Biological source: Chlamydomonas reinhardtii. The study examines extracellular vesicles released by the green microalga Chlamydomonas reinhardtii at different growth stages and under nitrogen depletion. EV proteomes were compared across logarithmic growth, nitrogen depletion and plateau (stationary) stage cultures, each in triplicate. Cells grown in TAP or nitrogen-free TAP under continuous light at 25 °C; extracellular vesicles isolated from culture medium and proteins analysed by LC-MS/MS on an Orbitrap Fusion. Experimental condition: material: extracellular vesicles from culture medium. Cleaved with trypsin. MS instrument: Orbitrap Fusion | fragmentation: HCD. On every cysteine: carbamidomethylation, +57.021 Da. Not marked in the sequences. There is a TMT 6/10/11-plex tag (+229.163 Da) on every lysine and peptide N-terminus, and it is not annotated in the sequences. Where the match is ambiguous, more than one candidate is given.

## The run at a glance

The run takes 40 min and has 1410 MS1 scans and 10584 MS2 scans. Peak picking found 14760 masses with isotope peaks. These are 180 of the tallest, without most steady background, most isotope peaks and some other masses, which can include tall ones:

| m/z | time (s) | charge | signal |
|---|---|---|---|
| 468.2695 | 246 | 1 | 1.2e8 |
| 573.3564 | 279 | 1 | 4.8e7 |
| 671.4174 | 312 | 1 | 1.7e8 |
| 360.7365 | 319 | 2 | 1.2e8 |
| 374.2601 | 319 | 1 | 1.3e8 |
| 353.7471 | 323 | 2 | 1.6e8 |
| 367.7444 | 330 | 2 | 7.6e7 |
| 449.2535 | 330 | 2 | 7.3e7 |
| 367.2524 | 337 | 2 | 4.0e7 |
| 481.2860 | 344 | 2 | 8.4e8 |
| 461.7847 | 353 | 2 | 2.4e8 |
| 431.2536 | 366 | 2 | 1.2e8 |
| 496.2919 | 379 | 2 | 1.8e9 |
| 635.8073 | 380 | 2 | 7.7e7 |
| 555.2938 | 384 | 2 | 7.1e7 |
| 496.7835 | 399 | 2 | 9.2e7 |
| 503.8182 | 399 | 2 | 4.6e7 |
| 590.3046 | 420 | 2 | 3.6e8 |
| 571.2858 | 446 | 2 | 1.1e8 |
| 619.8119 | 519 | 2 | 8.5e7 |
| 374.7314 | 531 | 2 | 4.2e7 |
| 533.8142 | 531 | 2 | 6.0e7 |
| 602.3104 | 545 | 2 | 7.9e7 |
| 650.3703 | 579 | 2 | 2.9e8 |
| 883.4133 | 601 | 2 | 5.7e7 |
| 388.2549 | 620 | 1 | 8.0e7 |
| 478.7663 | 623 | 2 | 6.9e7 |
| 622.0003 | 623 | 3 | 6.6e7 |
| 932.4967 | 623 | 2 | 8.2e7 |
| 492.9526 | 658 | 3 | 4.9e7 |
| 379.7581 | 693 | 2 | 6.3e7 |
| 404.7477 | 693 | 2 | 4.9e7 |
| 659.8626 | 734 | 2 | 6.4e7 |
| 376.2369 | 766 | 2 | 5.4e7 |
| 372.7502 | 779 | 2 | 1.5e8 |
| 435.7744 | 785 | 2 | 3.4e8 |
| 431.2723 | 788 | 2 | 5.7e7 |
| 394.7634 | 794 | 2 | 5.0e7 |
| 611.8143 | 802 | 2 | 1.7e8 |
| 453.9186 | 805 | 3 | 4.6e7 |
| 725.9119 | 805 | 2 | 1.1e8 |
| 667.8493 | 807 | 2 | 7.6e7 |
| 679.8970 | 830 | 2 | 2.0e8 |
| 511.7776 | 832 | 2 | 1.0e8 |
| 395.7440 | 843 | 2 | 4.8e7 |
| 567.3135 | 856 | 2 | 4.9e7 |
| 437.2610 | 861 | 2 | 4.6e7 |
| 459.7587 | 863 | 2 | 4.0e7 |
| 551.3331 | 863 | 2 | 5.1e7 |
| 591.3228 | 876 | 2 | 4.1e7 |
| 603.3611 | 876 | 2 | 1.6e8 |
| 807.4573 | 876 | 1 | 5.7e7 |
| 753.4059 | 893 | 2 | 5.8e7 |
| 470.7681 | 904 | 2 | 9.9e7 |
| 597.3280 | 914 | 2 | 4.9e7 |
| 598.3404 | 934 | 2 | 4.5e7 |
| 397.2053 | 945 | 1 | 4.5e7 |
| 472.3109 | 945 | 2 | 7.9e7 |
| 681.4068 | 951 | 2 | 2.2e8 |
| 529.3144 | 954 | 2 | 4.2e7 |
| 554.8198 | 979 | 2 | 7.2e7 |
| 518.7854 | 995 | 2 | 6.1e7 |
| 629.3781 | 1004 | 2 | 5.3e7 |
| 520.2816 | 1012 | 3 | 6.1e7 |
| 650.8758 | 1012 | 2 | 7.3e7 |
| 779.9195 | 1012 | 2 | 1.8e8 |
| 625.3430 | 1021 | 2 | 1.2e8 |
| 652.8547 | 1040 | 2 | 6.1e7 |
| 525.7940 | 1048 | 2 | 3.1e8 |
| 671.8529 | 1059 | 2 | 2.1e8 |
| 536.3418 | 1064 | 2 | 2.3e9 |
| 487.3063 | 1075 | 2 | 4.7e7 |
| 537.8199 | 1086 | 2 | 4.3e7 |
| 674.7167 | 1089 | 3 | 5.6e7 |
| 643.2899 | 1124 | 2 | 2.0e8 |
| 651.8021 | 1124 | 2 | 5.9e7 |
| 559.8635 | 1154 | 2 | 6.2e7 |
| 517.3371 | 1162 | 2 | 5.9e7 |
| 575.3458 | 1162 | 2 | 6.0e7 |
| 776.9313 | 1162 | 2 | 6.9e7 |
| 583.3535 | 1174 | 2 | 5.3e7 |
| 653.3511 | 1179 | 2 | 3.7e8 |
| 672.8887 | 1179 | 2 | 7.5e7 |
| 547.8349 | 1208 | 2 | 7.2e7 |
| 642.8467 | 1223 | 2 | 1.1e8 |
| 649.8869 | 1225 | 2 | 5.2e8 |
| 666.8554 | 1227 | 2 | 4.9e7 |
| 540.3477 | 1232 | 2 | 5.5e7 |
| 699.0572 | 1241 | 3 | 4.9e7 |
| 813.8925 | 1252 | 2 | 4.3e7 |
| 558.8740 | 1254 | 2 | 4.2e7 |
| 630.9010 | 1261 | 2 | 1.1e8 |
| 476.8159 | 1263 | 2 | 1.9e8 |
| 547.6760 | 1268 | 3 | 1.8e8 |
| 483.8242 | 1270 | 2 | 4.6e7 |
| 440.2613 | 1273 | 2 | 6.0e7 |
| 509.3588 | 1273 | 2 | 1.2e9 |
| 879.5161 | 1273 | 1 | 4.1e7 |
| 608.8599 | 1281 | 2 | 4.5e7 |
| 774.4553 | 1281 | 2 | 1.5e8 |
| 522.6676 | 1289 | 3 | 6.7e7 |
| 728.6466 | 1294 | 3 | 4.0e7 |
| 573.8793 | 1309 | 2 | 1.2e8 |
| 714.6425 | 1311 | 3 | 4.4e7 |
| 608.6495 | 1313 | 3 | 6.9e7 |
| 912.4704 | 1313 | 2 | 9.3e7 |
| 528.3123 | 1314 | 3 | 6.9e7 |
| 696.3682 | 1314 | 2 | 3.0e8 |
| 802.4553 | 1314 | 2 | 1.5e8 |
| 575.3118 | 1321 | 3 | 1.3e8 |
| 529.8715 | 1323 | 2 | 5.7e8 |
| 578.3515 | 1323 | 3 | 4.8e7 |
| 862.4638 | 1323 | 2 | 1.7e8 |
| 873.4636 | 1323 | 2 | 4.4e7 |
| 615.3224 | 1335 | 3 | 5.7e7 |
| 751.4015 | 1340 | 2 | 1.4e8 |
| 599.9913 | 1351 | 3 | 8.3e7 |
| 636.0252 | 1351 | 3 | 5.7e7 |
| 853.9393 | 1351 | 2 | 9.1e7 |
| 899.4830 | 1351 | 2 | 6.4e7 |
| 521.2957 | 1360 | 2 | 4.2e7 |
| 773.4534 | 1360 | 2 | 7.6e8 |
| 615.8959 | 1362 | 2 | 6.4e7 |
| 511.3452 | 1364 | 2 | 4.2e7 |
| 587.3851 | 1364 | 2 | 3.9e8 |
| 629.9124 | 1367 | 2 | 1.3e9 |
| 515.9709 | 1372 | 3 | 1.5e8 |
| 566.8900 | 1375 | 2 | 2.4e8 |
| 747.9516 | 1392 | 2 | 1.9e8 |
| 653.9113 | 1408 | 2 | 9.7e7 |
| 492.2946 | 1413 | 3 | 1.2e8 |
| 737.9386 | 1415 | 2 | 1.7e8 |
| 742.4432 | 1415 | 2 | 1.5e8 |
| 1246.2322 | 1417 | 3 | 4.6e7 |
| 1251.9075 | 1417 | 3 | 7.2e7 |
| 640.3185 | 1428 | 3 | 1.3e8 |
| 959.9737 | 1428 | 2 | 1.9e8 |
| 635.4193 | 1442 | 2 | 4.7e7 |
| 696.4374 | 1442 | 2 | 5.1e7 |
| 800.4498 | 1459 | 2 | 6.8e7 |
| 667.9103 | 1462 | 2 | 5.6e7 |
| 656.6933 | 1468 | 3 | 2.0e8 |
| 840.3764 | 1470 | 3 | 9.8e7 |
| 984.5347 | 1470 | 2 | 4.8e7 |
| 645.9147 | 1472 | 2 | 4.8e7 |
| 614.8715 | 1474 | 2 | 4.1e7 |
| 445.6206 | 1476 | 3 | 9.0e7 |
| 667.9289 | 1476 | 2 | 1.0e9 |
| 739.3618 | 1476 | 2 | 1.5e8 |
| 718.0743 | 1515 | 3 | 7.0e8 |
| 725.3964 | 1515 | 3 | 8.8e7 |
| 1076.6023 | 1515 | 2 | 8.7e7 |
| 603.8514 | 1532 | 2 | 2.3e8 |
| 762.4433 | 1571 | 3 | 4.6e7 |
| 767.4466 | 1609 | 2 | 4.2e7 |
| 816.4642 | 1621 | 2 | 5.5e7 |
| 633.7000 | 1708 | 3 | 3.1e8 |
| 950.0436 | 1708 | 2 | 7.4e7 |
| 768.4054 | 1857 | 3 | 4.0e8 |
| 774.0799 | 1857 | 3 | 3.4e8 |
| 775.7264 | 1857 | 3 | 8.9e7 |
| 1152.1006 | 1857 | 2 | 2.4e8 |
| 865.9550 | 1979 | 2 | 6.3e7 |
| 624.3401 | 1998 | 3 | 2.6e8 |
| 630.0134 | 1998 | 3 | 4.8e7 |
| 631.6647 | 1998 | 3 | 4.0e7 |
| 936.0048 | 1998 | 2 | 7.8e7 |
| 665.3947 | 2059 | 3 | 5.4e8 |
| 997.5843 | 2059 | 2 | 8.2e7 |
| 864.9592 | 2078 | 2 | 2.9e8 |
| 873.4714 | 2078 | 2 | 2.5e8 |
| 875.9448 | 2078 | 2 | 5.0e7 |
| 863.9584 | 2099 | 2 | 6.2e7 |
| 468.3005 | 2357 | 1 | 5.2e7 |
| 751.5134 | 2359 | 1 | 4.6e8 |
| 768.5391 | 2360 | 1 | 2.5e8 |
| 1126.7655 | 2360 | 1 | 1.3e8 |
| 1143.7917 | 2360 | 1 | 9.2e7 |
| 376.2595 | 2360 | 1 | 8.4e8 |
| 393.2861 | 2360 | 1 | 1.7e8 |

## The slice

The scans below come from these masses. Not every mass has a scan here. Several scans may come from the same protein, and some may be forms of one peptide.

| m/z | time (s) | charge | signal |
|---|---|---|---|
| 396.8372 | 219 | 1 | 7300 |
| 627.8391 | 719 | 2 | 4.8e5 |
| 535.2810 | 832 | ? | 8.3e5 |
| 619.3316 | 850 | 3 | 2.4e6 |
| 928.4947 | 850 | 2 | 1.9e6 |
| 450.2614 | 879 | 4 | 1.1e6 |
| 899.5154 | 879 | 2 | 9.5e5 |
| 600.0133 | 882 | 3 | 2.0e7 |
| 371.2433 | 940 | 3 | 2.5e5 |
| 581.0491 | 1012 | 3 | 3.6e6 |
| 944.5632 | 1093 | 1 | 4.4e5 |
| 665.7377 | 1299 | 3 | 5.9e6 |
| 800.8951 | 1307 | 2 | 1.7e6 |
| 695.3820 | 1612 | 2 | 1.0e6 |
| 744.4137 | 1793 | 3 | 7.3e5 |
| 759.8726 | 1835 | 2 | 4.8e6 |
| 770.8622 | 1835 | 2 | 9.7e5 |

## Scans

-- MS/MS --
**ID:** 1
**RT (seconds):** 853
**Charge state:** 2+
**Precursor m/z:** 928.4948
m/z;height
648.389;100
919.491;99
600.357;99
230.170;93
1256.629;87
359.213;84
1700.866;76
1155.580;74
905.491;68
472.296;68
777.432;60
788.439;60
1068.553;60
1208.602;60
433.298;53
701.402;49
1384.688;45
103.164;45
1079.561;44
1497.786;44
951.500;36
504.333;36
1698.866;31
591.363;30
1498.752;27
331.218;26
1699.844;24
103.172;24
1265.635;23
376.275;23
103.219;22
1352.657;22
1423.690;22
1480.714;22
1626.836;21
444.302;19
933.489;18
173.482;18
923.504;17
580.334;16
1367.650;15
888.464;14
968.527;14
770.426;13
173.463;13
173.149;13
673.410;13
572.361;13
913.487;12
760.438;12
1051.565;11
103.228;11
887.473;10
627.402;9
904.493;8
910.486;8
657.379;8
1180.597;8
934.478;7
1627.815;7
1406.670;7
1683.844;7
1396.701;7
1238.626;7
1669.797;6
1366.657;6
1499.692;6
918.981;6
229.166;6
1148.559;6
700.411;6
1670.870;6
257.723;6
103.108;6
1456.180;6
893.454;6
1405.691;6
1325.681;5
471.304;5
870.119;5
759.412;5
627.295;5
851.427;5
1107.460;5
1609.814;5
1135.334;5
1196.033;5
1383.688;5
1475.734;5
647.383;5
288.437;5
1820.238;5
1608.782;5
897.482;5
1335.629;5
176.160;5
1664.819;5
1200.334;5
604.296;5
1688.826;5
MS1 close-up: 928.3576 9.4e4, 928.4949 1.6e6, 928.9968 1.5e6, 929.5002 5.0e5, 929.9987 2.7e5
Best match: ELQTSYQEGSAGK
Probability: 99%
Protein: Intraflagellar transport protein 81 (IFT81, Q68RJ5)
Assigned peaks: 648.389 is y5, 919.491 is parent-H2O²⁺, 600.357 is b3, 230.170 is tag ion, 1256.629 is y10, 359.213 is b1, 1155.580 is y9, 905.491 is y7, 472.296 is b2, 777.432 is y6, 788.439 is b5, 1068.553 is y8, 1208.602 is b8, 433.298 is y2, 701.402 is b4, 1384.688 is y11, 1079.561 is b7, 1497.786 is y12, 951.500 is b6, 504.333 is y3, 591.363 is y4, 331.218 is a1, 1265.635 is b9, 376.275 is y1, 1352.657 is b10, 1423.690 is b11, 1480.714 is b12, 444.302 is a2, 933.489 is b6-H2O, 923.504 is a6, 1367.650 is y11-NH3, 888.464 is y7-NH3, 770.426 is b5-H2O, 673.410 is a4, 572.361 is a3, 760.438 is a5, 1051.565 is a7, 887.473 is y7-H2O, 934.478 is b6-NH3, 1406.670 is b11-NH3, 1238.626 is y10-H2O, 1405.691 is b11-H2O, 759.412 is y6-H2O, 1335.629 is b10-NH3

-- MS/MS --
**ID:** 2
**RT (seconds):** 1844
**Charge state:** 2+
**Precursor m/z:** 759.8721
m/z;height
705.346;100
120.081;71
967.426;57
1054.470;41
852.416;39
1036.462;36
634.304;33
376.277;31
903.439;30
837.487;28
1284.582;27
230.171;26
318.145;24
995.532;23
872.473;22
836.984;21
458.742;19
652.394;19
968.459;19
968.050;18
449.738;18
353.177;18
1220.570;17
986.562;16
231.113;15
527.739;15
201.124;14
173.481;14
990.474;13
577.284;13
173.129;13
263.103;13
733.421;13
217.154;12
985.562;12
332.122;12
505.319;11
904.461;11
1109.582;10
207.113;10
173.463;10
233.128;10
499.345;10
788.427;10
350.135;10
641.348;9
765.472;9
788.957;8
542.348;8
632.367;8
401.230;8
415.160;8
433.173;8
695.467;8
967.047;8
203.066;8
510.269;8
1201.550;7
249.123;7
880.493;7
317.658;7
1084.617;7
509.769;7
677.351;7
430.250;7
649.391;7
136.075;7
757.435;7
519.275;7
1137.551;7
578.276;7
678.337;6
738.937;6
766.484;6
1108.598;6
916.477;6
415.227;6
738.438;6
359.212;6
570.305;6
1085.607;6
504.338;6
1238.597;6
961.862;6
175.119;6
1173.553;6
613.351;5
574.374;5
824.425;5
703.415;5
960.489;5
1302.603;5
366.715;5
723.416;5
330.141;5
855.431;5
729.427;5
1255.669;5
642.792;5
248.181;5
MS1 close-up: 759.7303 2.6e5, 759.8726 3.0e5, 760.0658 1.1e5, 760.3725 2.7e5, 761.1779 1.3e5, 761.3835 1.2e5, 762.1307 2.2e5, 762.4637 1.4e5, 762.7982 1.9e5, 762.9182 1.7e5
Best match: EAM[+15.9949]GAFDSFTVV
Probability: 99%
Protein: Oxygen-evolving enhancer protein 2, chloroplastic (PSBP, P11471)
Assigned peaks: 705.346 is b5, 120.081 is immonium F, 967.426 is b7, 1054.470 is b8, 852.416 is b6, 1036.462 is b8-H2O, 634.304 is b4, 903.439 is b7-CH4SO, 1284.582 is b10-H2O, 230.171 is tag ion, 990.474 is b8-CH4SO, 577.284 is b3, 217.154 is y2, 332.122 is internal-FDS-H2O, 350.135 is internal-FDS, 641.348 is b5-CH4SO, 1201.550 is b9, 677.351 is a5, 430.250 is b2, 359.212 is b1, 570.305 is b4-CH4SO, 1302.603 is b10

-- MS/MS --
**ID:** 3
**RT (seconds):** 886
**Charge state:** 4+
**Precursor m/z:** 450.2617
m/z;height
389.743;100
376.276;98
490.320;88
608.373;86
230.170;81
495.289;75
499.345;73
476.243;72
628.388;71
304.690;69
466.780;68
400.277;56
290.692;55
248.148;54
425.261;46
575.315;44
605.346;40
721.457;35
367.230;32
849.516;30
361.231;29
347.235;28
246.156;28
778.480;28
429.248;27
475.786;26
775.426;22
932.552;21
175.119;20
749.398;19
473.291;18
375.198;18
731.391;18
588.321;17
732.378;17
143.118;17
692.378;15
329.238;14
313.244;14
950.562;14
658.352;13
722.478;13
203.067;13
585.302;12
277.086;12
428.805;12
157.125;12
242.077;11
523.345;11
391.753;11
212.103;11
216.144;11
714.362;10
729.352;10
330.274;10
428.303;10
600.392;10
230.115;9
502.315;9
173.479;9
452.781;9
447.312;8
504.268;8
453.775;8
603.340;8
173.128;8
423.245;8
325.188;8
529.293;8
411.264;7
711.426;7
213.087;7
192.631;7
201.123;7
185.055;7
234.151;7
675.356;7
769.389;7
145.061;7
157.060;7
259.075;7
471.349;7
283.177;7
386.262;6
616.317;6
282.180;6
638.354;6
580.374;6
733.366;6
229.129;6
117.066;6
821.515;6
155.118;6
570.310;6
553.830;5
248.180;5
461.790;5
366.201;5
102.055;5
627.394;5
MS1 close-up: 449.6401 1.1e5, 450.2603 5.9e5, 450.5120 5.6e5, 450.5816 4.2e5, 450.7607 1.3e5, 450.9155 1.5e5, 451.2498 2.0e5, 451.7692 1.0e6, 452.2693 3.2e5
Best match: HQLIGATVGSDNK
Probability: 99%
Protein: Oxygen-evolving enhancer protein 2, chloroplastic (PSBP, P11471)
Assigned peaks: 389.743 is b5²⁺, 376.276 is y1, 490.320 is y2, 608.373 is b3, 230.170 is tag ion, 495.289 is b2, 304.690 is b3²⁺, 466.780 is b7-H2O²⁺, 248.148 is b2²⁺, 425.261 is b6²⁺, 605.346 is y3, 721.457 is b4, 367.230 is b1, 849.516 is b6, 361.231 is b4²⁺, 778.480 is b5, 475.786 is b7²⁺, 932.552 is b7-H2O, 749.398 is y5, 473.291 is y2-NH3, 731.391 is y5-H2O, 588.321 is y3-NH3, 732.378 is y5-NH3, 692.378 is y4, 950.562 is b7, 203.067 is internal-SD, 212.103 is internal-GAT-H2O, 230.115 is internal-GAT, 173.128 is internal-TV-CO, 201.123 is internal-TV, 185.055 is internal-SD-H2O, 675.356 is y4-NH3, 145.061 is internal-GS, 580.374 is a3, 117.066 is internal-GS-CO, 821.515 is a6, 553.830 is b9²⁺, 366.201 is y5-H2O²⁺

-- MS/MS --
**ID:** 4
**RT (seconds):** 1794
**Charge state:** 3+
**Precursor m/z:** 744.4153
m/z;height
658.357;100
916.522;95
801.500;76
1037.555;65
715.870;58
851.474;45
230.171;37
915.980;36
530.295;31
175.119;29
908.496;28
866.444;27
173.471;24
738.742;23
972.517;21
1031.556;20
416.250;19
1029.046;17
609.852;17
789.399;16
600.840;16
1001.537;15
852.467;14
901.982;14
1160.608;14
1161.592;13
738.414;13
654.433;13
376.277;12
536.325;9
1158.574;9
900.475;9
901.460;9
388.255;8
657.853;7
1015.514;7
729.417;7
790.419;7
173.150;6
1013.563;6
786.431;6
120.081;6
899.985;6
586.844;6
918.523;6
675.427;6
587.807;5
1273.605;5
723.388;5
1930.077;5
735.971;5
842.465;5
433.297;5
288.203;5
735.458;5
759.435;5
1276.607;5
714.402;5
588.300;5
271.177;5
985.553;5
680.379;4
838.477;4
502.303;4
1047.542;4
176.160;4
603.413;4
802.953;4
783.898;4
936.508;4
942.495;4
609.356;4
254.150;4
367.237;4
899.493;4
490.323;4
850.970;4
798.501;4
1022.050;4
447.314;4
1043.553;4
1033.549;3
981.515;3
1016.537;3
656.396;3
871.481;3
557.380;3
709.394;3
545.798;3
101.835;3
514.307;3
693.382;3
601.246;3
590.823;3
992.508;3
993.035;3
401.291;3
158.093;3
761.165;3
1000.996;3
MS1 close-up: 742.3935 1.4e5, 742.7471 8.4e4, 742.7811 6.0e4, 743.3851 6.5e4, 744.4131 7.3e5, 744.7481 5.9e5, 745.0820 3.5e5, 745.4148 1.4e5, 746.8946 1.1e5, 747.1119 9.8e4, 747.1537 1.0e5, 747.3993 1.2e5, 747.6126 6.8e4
Best match: WNPSKEN[+0.9840]DFPGVILR
Probability: 99%
Protein: Oxygen-evolving enhancer protein 2, chloroplastic (PSBP, P11471)
Assigned peaks: 658.357 is b7²⁺, 916.522 is y8, 801.500 is y7, 715.870 is b8²⁺, 851.474 is y13²⁺, 230.171 is tag ion, 915.980 is b12²⁺, 530.295 is b2, 175.119 is y1, 908.496 is y14²⁺, 866.444 is b11²⁺, 738.742 is parent-NH3³⁺, 972.517 is b13²⁺, 1031.556 is y9, 416.250 is b1, 1029.046 is b14²⁺, 789.399 is b9²⁺, 600.840 is b6²⁺, 1160.608 is y10, 738.414 is parent-H2O³⁺, 654.433 is y6, 536.325 is b5²⁺, 388.255 is a1, 120.081 is immonium F, 899.985 is y14-NH3²⁺, 842.465 is y13-H2O²⁺, 288.203 is y2, 759.435 is y11²⁺, 271.177 is y2-NH3, 502.303 is a2, 802.953 is y12²⁺, 254.150 is internal-PGV, 367.237 is internal-PGVI, 899.493 is y8-NH3, 656.396 is internal-NPSK, 557.380 is y5, 401.291 is y3, 158.093 is y1-NH3

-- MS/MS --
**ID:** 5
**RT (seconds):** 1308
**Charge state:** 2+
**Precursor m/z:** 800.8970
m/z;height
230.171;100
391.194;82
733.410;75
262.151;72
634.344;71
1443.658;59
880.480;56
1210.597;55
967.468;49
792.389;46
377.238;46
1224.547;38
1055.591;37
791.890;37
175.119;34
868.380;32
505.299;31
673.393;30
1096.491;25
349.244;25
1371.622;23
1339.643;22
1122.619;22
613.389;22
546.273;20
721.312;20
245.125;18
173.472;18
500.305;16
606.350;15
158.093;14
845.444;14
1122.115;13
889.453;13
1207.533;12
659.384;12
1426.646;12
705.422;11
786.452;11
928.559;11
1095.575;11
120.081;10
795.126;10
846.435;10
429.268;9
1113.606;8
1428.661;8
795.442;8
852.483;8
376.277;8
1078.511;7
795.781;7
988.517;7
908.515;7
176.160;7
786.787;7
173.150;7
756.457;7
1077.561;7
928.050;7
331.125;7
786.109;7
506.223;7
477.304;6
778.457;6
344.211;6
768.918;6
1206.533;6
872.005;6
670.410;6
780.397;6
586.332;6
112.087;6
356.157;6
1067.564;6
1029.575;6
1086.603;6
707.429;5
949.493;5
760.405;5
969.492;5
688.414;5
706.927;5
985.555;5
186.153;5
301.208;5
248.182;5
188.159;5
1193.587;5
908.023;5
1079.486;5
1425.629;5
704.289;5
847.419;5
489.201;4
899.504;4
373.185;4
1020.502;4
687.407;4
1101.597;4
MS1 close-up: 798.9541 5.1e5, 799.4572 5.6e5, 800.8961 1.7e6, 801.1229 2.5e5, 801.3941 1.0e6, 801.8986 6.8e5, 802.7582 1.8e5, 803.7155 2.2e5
Best match: FQEVFSQDESR
Probability: 99%
Protein: Protein ROOT HAIR DEFECTIVE 3 homolog (CHLRE_10g439600v5, A0A2K3DAF4)
Assigned peaks: 230.171 is tag ion, 391.194 is y3, 733.410 is b4, 262.151 is y2, 634.344 is b3, 880.480 is b5, 1210.597 is b8, 792.389 is parent-NH3²⁺, 377.238 is b1, 1224.547 is y10, 791.890 is parent-H2O²⁺, 175.119 is y1, 868.380 is y7, 505.299 is b2, 1096.491 is y9, 349.244 is a1, 1339.643 is b9, 721.312 is y6, 245.125 is y2-NH3, 606.350 is a3, 158.093 is y1-NH3, 1207.533 is y10-NH3, 1095.575 is b7, 120.081 is immonium F, 852.483 is a5, 1077.561 is b7-H2O, 331.125 is internal-SQD, 506.223 is y4, 477.304 is a2, 1206.533 is y10-H2O, 112.087 is immonium R-NH3, 949.493 is b6-H2O, 704.289 is y6-NH3, 373.185 is y3-H2O

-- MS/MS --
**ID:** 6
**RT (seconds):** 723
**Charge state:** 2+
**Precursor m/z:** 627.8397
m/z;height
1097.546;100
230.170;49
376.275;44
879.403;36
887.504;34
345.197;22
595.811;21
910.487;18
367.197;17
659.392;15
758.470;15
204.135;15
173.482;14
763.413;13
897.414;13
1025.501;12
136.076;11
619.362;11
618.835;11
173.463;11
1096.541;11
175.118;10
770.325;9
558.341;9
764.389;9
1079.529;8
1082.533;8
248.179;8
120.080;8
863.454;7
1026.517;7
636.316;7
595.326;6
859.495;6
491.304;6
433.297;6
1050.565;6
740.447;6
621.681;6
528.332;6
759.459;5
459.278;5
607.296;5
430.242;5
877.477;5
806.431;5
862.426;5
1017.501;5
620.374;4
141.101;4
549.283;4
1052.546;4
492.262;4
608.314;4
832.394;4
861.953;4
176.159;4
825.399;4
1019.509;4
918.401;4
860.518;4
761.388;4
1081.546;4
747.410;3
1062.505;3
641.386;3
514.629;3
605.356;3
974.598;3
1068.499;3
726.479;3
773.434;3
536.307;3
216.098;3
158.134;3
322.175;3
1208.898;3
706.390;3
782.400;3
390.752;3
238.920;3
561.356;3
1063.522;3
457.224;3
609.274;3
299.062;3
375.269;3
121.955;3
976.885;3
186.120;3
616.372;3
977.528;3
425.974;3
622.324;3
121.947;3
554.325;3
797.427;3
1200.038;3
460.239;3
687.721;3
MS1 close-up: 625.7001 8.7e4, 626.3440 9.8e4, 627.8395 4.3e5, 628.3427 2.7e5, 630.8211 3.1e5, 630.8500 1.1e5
Best match: DFGSQDK
Probability: 99%
Protein: Oxygen-evolving enhancer protein 2, chloroplastic (PSBP, P11471)
Assigned peaks: 230.170 is tag ion, 376.275 is y1, 879.403 is b6, 345.197 is b1, 910.487 is y6, 763.413 is y5, 619.362 is y3, 618.835 is parent-H2O²⁺, 764.389 is b5, 120.080 is immonium F, 636.316 is b4, 491.304 is y2, 549.283 is b3, 492.262 is b2, 706.390 is y4

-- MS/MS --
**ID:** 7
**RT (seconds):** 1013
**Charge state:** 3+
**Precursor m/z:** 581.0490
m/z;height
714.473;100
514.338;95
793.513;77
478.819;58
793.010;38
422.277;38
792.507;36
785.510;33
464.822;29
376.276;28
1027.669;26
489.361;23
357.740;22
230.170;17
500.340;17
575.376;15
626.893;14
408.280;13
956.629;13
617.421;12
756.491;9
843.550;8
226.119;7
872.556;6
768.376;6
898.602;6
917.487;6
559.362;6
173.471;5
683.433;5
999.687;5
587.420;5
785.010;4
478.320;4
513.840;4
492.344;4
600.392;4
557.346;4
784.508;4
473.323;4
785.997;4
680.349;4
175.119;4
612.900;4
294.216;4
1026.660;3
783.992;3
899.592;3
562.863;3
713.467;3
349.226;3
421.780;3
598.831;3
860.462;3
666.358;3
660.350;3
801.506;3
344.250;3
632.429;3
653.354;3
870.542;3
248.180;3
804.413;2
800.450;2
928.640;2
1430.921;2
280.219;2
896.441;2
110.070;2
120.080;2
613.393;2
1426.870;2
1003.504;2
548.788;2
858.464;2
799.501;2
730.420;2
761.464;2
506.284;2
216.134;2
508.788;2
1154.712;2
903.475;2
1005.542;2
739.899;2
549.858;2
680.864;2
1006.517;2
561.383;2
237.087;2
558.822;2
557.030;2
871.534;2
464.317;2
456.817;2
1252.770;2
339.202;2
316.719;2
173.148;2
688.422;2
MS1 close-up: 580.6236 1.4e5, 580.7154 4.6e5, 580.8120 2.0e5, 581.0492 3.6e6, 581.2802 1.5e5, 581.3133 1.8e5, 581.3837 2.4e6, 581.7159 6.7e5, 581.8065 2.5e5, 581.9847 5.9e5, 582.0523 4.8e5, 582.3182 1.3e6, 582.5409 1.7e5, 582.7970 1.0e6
Best match: KQQLAPQIK
Probability: 99%
Protein: Intraflagellar transport protein 81 (IFT81, Q68RJ5)
Assigned peaks: 714.473 is y4, 514.338 is b5²⁺, 478.819 is b4²⁺, 422.277 is b3²⁺, 785.510 is y5, 376.276 is y1, 1027.669 is b5, 489.361 is y2, 357.740 is y4²⁺, 230.170 is tag ion, 575.376 is parent-NH3³⁺, 626.893 is b7²⁺, 956.629 is b4, 617.421 is y3, 843.550 is b3, 226.119 is internal-PQ, 898.602 is y6, 683.433 is b8²⁺, 600.392 is y3-NH3, 294.216 is b1²⁺, 1026.660 is y7, 562.863 is b6²⁺, 349.226 is y4-NH3²⁺, 928.640 is a4, 1154.712 is y8, 1252.770 is b7, 339.202 is internal-PQI

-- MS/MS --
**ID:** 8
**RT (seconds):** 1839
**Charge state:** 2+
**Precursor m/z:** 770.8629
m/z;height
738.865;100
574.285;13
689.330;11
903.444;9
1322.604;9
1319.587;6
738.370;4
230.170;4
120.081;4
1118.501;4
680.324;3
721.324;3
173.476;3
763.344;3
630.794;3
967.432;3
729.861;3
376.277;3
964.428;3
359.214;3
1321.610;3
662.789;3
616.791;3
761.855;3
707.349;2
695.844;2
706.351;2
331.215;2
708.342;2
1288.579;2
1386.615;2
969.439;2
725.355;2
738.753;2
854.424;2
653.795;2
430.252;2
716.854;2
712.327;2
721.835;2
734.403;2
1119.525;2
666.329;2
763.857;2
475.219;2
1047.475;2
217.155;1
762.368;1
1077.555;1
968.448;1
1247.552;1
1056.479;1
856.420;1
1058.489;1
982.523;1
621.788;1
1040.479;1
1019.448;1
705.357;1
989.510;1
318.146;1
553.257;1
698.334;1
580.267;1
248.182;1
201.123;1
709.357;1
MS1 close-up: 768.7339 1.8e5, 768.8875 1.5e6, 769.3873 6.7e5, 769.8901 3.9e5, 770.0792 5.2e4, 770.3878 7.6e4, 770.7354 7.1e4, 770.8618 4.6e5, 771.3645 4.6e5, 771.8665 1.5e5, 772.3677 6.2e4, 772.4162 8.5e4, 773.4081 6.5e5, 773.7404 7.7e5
Best match: no reliable match

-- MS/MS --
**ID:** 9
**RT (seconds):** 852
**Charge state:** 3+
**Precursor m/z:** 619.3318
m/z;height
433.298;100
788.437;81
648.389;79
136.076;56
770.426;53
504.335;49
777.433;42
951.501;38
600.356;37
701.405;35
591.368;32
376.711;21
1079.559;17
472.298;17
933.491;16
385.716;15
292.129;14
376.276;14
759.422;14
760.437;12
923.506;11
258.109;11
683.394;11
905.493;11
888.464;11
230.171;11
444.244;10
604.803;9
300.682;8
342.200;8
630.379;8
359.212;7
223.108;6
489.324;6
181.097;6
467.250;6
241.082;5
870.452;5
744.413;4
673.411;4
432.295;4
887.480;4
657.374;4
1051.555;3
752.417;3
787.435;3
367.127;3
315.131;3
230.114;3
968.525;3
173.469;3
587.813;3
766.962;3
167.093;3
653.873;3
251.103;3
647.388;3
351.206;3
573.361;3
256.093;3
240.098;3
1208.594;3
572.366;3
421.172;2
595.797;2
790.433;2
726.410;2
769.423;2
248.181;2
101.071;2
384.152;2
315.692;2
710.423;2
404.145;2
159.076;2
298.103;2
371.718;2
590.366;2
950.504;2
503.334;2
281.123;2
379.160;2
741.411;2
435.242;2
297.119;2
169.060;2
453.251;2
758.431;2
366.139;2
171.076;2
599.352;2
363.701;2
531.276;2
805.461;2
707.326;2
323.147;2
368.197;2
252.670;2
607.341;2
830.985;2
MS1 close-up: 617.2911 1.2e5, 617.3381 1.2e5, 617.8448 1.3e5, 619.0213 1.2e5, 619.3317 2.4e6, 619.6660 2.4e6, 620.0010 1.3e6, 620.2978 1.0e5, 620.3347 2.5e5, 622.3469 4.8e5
Same neutral mass as scan 1, in a different charge state and at about the same time. The peaks in common include that scan's b8, y1, y2, y3, y4, y5, y6 and y7.
Best match: ELQTSYQEGSAGK
Probability: 99%
Protein: Intraflagellar transport protein 81 (IFT81, Q68RJ5)
Assigned peaks: 433.298 is y2, 788.437 is b5, 648.389 is y5, 136.076 is immonium Y, 770.426 is b5-H2O, 504.335 is y3, 777.433 is y6, 951.501 is b6, 600.356 is b3, 701.405 is b4, 591.368 is y4, 1079.559 is b7, 472.298 is b2, 933.491 is b6-H2O, 292.129 is internal-YQ, 376.276 is y1, 759.422 is y6-H2O, 760.437 is a5, 923.506 is a6, 258.109 is internal-QE, 683.394 is b4-H2O, 905.493 is y7, 888.464 is y7-NH3, 230.171 is tag ion, 444.244 is y7-H2O²⁺, 630.379 is y5-H2O, 359.212 is b1, 223.108 is internal-SY-CO, 673.411 is a4, 887.480 is y7-H2O, 315.131 is internal-QEG, 230.114 is internal-QT, 251.103 is internal-SY, 573.361 is y4-H2O, 240.098 is internal-QE-H2O, 1208.594 is b8, 572.366 is a3, 421.172 is internal-YQE, 101.071 is immonium Q, 315.692 is y5-H2O²⁺, 159.076 is internal-SA, 379.160 is internal-SYQ, 297.119 is internal-QEG-H2O, 453.251 is y7²⁺, 252.670 is y3²⁺

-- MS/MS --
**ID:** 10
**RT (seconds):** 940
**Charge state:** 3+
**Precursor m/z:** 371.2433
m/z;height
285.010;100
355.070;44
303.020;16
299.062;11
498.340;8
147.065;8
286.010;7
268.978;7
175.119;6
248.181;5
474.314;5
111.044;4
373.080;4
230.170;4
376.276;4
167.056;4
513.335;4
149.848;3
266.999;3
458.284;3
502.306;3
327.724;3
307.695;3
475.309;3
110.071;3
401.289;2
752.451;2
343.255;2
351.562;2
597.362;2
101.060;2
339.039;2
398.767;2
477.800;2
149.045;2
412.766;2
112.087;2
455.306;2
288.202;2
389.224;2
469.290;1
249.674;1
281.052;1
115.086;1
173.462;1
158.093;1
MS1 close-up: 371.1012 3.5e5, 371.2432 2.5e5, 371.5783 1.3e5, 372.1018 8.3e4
Best match: LDRPLLR
Probability: 90%
Protein: Probable M18 family aminopeptidase 2 (CHLRE_10g435300v5, A0A2K3DA52)
Assigned peaks: 498.340 is y4, 175.119 is y1, 230.170 is tag ion, 458.284 is b2, 327.724 is y5²⁺, 307.695 is b3²⁺, 401.289 is y3, 752.451 is y6-NH3, 343.255 is b1, 597.362 is b3-NH3, 412.766 is b5²⁺, 112.087 is immonium R-NH3, 288.202 is y2, 249.674 is y4²⁺, 158.093 is y1-NH3

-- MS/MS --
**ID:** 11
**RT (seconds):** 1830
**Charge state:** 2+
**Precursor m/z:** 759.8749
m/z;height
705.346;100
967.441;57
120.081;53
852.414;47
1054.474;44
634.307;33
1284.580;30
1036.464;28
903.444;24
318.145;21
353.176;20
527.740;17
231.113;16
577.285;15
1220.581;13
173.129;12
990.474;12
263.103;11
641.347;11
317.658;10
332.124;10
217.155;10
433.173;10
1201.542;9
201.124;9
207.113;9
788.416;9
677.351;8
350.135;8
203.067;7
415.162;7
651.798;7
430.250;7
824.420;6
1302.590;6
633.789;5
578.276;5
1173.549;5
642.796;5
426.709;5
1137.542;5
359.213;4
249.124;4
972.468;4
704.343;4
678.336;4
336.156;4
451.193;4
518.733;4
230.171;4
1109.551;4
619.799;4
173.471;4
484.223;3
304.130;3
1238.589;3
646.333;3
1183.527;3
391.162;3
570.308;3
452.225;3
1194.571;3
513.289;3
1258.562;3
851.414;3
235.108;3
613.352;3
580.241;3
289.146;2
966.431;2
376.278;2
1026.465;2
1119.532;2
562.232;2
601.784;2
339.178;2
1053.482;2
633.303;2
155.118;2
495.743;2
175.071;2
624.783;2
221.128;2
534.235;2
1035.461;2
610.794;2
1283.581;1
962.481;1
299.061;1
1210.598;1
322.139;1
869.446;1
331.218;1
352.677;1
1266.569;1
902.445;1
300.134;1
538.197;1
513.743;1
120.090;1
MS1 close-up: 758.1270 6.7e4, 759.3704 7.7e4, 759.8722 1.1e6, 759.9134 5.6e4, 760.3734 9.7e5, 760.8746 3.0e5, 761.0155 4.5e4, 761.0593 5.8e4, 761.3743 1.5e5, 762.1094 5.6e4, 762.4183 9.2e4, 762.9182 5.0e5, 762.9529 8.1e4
Same precursor as scan 2 and at about the same time. Shared peaks include that scan's b4, b5, b6, b7, b8, b9, b10 and y2.
Best match: EAM[+15.9949]GAFDSFTVV
Probability: 99%
Protein: Oxygen-evolving enhancer protein 2, chloroplastic (PSBP, P11471)
Assigned peaks: 705.346 is b5, 967.441 is b7, 120.081 is immonium F, 852.414 is b6, 1054.474 is b8, 634.307 is b4, 1284.580 is b10-H2O, 1036.464 is b8-H2O, 903.444 is b7-CH4SO, 318.145 is internal-SFT-H2O, 231.113 is internal-FT-H2O, 577.285 is b3, 173.129 is internal-TV-CO, 990.474 is b8-CH4SO, 263.103 is internal-FD, 641.347 is b5-CH4SO, 332.124 is internal-FDS-H2O, 217.155 is y2, 1201.542 is b9, 201.124 is internal-TV, 207.113 is internal-SF-CO, 788.416 is b6-CH4SO, 677.351 is a5, 350.135 is internal-FDS, 203.067 is internal-DS, 430.250 is b2, 824.420 is a6, 1302.590 is b10, 1173.549 is a9, 1137.542 is b9-CH4SO, 359.213 is b1, 249.124 is internal-FT, 336.156 is internal-SFT, 230.171 is tag ion, 1238.589 is b10-CH4SO, 1183.527 is b9-H2O, 391.162 is internal-GAFD, 570.308 is b4-CH4SO, 513.289 is b3-CH4SO, 235.108 is internal-SF, 175.071 is internal-DS-CO, 221.128 is internal-FT-CO, 331.218 is a1

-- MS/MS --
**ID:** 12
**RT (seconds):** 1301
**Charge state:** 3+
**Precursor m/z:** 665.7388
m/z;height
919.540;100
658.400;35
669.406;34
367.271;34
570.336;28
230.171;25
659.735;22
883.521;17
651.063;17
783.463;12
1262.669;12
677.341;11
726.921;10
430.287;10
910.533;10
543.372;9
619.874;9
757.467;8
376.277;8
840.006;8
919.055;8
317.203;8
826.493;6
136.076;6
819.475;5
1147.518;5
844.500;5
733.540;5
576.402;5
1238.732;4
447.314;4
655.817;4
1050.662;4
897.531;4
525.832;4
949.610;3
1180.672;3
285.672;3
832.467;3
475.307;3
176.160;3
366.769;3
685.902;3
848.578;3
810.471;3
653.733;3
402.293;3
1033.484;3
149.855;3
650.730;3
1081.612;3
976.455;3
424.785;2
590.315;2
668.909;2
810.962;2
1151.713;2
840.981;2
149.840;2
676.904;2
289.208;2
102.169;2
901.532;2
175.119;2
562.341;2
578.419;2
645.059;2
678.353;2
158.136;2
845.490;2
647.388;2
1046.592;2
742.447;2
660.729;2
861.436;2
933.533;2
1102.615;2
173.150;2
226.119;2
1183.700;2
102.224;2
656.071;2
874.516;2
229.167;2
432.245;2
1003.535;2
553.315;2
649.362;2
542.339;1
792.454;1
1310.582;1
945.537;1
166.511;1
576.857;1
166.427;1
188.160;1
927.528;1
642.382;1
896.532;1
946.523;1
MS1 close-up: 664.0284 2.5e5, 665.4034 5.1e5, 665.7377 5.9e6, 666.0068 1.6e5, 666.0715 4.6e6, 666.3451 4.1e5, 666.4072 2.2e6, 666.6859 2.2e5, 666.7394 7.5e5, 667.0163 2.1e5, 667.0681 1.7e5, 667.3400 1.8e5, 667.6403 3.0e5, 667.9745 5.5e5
Best match: SLLDVSTTTDKK
Probability: 99%
Protein: Oxygen-evolving enhancer protein 2, chloroplastic (PSBP, P11471)
Assigned peaks: 658.400 is b4, 669.406 is y8²⁺, 367.271 is y2²⁺, 230.171 is tag ion, 659.735 is parent-H2O³⁺, 783.463 is y10²⁺, 1262.669 is b10, 726.921 is y9²⁺, 430.287 is b2, 543.372 is b3, 619.874 is y7²⁺, 757.467 is b5, 376.277 is y1, 840.006 is y11²⁺, 317.203 is b1, 826.493 is b6-H2O, 844.500 is b6, 733.540 is y2, 1238.732 is y7, 1050.662 is y5, 525.832 is y5²⁺, 949.610 is y4, 475.307 is y4²⁺, 810.471 is b11²⁺, 402.293 is a2, 424.785 is y3²⁺, 1151.713 is y6, 289.208 is a1, 1046.592 is b8

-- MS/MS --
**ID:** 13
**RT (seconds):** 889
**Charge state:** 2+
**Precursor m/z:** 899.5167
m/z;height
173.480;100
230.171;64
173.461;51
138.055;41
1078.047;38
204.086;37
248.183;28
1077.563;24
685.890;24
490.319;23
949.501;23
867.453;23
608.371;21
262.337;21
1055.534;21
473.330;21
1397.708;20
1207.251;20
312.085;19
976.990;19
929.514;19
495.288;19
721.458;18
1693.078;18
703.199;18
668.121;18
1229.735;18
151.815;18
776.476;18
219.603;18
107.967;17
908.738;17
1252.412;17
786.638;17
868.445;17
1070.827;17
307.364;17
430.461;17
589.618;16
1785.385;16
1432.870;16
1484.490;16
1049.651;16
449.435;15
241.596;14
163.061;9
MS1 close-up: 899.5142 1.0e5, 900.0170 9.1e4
The same neutral mass as scan 3, in a different charge state and at about the same time. Shared peaks include scan 3's b2, b3, b4 and y2.
Best match: HQLIGATVGSDNK
Probability: 90%
Protein: Oxygen-evolving enhancer protein 2, chloroplastic (PSBP, P11471)
Assigned peaks: 230.171 is tag ion, 1077.563 is y9, 490.319 is y2, 608.371 is b3, 495.288 is b2, 721.458 is b4

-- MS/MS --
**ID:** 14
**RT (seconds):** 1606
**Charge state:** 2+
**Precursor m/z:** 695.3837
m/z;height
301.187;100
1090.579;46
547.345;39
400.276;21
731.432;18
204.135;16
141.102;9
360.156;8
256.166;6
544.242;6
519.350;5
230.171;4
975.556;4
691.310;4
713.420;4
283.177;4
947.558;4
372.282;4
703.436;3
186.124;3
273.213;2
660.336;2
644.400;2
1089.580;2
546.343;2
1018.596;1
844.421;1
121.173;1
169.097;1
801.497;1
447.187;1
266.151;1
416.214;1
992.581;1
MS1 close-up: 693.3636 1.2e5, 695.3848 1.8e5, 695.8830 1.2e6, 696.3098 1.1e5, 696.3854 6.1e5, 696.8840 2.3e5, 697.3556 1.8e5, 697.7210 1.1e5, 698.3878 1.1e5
Best match: EN[+0.9840]DFPGVILR
Probability: 45%
Protein: Oxygen-evolving enhancer protein 2, chloroplastic (PSBP, P11471), if the peptide is right
Assigned peaks: 230.171 is tag ion, 801.497 is y7

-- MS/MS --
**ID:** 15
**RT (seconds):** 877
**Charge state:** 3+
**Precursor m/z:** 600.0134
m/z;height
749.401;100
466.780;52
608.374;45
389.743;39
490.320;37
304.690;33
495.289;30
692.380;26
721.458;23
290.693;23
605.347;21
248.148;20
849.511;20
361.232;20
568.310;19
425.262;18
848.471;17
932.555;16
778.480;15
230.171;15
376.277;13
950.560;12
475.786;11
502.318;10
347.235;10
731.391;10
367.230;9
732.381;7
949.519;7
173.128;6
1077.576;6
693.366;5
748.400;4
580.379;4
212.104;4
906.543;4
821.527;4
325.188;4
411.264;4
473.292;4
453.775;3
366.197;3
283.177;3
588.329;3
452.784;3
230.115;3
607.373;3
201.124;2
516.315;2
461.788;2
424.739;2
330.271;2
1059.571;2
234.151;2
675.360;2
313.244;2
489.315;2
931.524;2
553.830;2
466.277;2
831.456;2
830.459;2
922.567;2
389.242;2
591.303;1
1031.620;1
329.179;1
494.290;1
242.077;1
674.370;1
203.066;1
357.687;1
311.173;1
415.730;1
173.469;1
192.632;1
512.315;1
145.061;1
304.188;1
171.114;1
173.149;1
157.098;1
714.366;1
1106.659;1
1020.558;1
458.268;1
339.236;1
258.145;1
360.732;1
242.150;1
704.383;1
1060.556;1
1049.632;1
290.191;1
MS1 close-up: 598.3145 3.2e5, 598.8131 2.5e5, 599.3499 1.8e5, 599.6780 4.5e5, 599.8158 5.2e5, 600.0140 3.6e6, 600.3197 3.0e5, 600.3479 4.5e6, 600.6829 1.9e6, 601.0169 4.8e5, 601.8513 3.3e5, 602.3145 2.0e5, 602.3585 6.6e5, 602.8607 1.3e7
The same neutral mass as scan 13, at another charge and at about the same time. The peaks in common include scan 13's b2, b3, b4, y2 and y9.
Best match: HQLIGATVGSDNK
Probability: 99%
Protein: Oxygen-evolving enhancer protein 2, chloroplastic (PSBP, P11471)
Assigned peaks: 749.401 is y5, 466.780 is b7-H2O²⁺, 608.374 is b3, 389.743 is b5²⁺, 490.320 is y2, 304.690 is b3²⁺, 495.289 is b2, 692.380 is y4, 721.458 is b4, 605.347 is y3, 248.148 is b2²⁺, 849.511 is b6, 361.232 is b4²⁺, 425.262 is b6²⁺, 848.471 is y6, 932.555 is b7-H2O, 778.480 is b5, 230.171 is tag ion, 376.277 is y1, 950.560 is b7, 475.786 is b7²⁺, 731.391 is y5-H2O, 367.230 is b1, 732.381 is y5-NH3, 949.519 is y7, 173.128 is internal-TV-CO, 1077.576 is y9, 580.379 is a3, 212.104 is internal-GAT-H2O, 821.527 is a6, 473.292 is y2-NH3, 366.197 is y5-H2O²⁺, 230.115 is internal-GAT, 201.124 is internal-TV, 516.315 is b8-H2O²⁺, 424.739 is y6²⁺, 1059.571 is y9-H2O, 675.360 is y4-NH3, 553.830 is b9²⁺, 831.456 is y6-H2O 13C, 830.459 is y6-H2O, 922.567 is a7, 1031.620 is b8-H2O, 674.370 is y4-H2O, 203.066 is internal-SD, 415.730 is y6-H2O²⁺, 145.061 is internal-GS, 171.114 is internal-IG, 157.098 is internal-VG, 1106.659 is b9, 1020.558 is y8, 339.236 is a1, 258.145 is internal-TVG, 242.150 is internal-QL, 1060.556 is y9-NH3, 1049.632 is b8

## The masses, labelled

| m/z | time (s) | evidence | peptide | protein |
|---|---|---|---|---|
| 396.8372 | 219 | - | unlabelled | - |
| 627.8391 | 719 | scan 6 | DFGSQDK | PSBP |
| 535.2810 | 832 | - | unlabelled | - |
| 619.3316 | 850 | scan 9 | ELQTSYQEGSAGK | IFT81 |
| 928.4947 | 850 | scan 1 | ELQTSYQEGSAGK | IFT81 |
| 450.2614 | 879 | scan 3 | HQLIGATVGSDNK | PSBP |
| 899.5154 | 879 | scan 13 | HQLIGATVGSDNK | PSBP |
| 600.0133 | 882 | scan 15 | HQLIGATVGSDNK | PSBP |
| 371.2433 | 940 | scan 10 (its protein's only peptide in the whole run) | LDRPLLR | Probable M18 family aminopeptidase 2 (A0A2K3DA52) (rests on one peptide) |
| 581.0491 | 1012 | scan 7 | KQQLAPQIK | IFT81 |
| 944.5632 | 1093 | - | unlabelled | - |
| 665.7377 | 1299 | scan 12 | SLLDVSTTTDKK | PSBP |
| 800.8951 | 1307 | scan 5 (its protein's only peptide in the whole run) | FQEVFSQDESR | Protein ROOT HAIR DEFECTIVE 3 homolog (A0A2K3DAF4) (rests on one peptide) |
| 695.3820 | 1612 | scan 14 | EN[+0.9840]DFPGVILR (only a guess) | PSBP, if the peptide is right |
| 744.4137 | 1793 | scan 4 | WNPSKEN[+0.9840]DFPGVILR | PSBP |
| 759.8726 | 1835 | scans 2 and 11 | EAM[+15.9949]GAFDSFTVV | PSBP |
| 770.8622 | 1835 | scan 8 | unlabelled | - |

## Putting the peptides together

- Scans 1, 7 and 9: 2 peptides of Intraflagellar transport protein 81 (IFT81, Q68RJ5). These scans cover residues 247-259 and 502-510 of its 683 residues.
- Scans 2, 3, 4, 6, 11, 12, 13 and 15: 5 peptides of Oxygen-evolving enhancer protein 2, chloroplastic (PSBP, P11471). These scans cover residues 91-105, 130-136, 169-180, 202-214 and 234-245 of its 245 residues. Scan 14 may belong here too.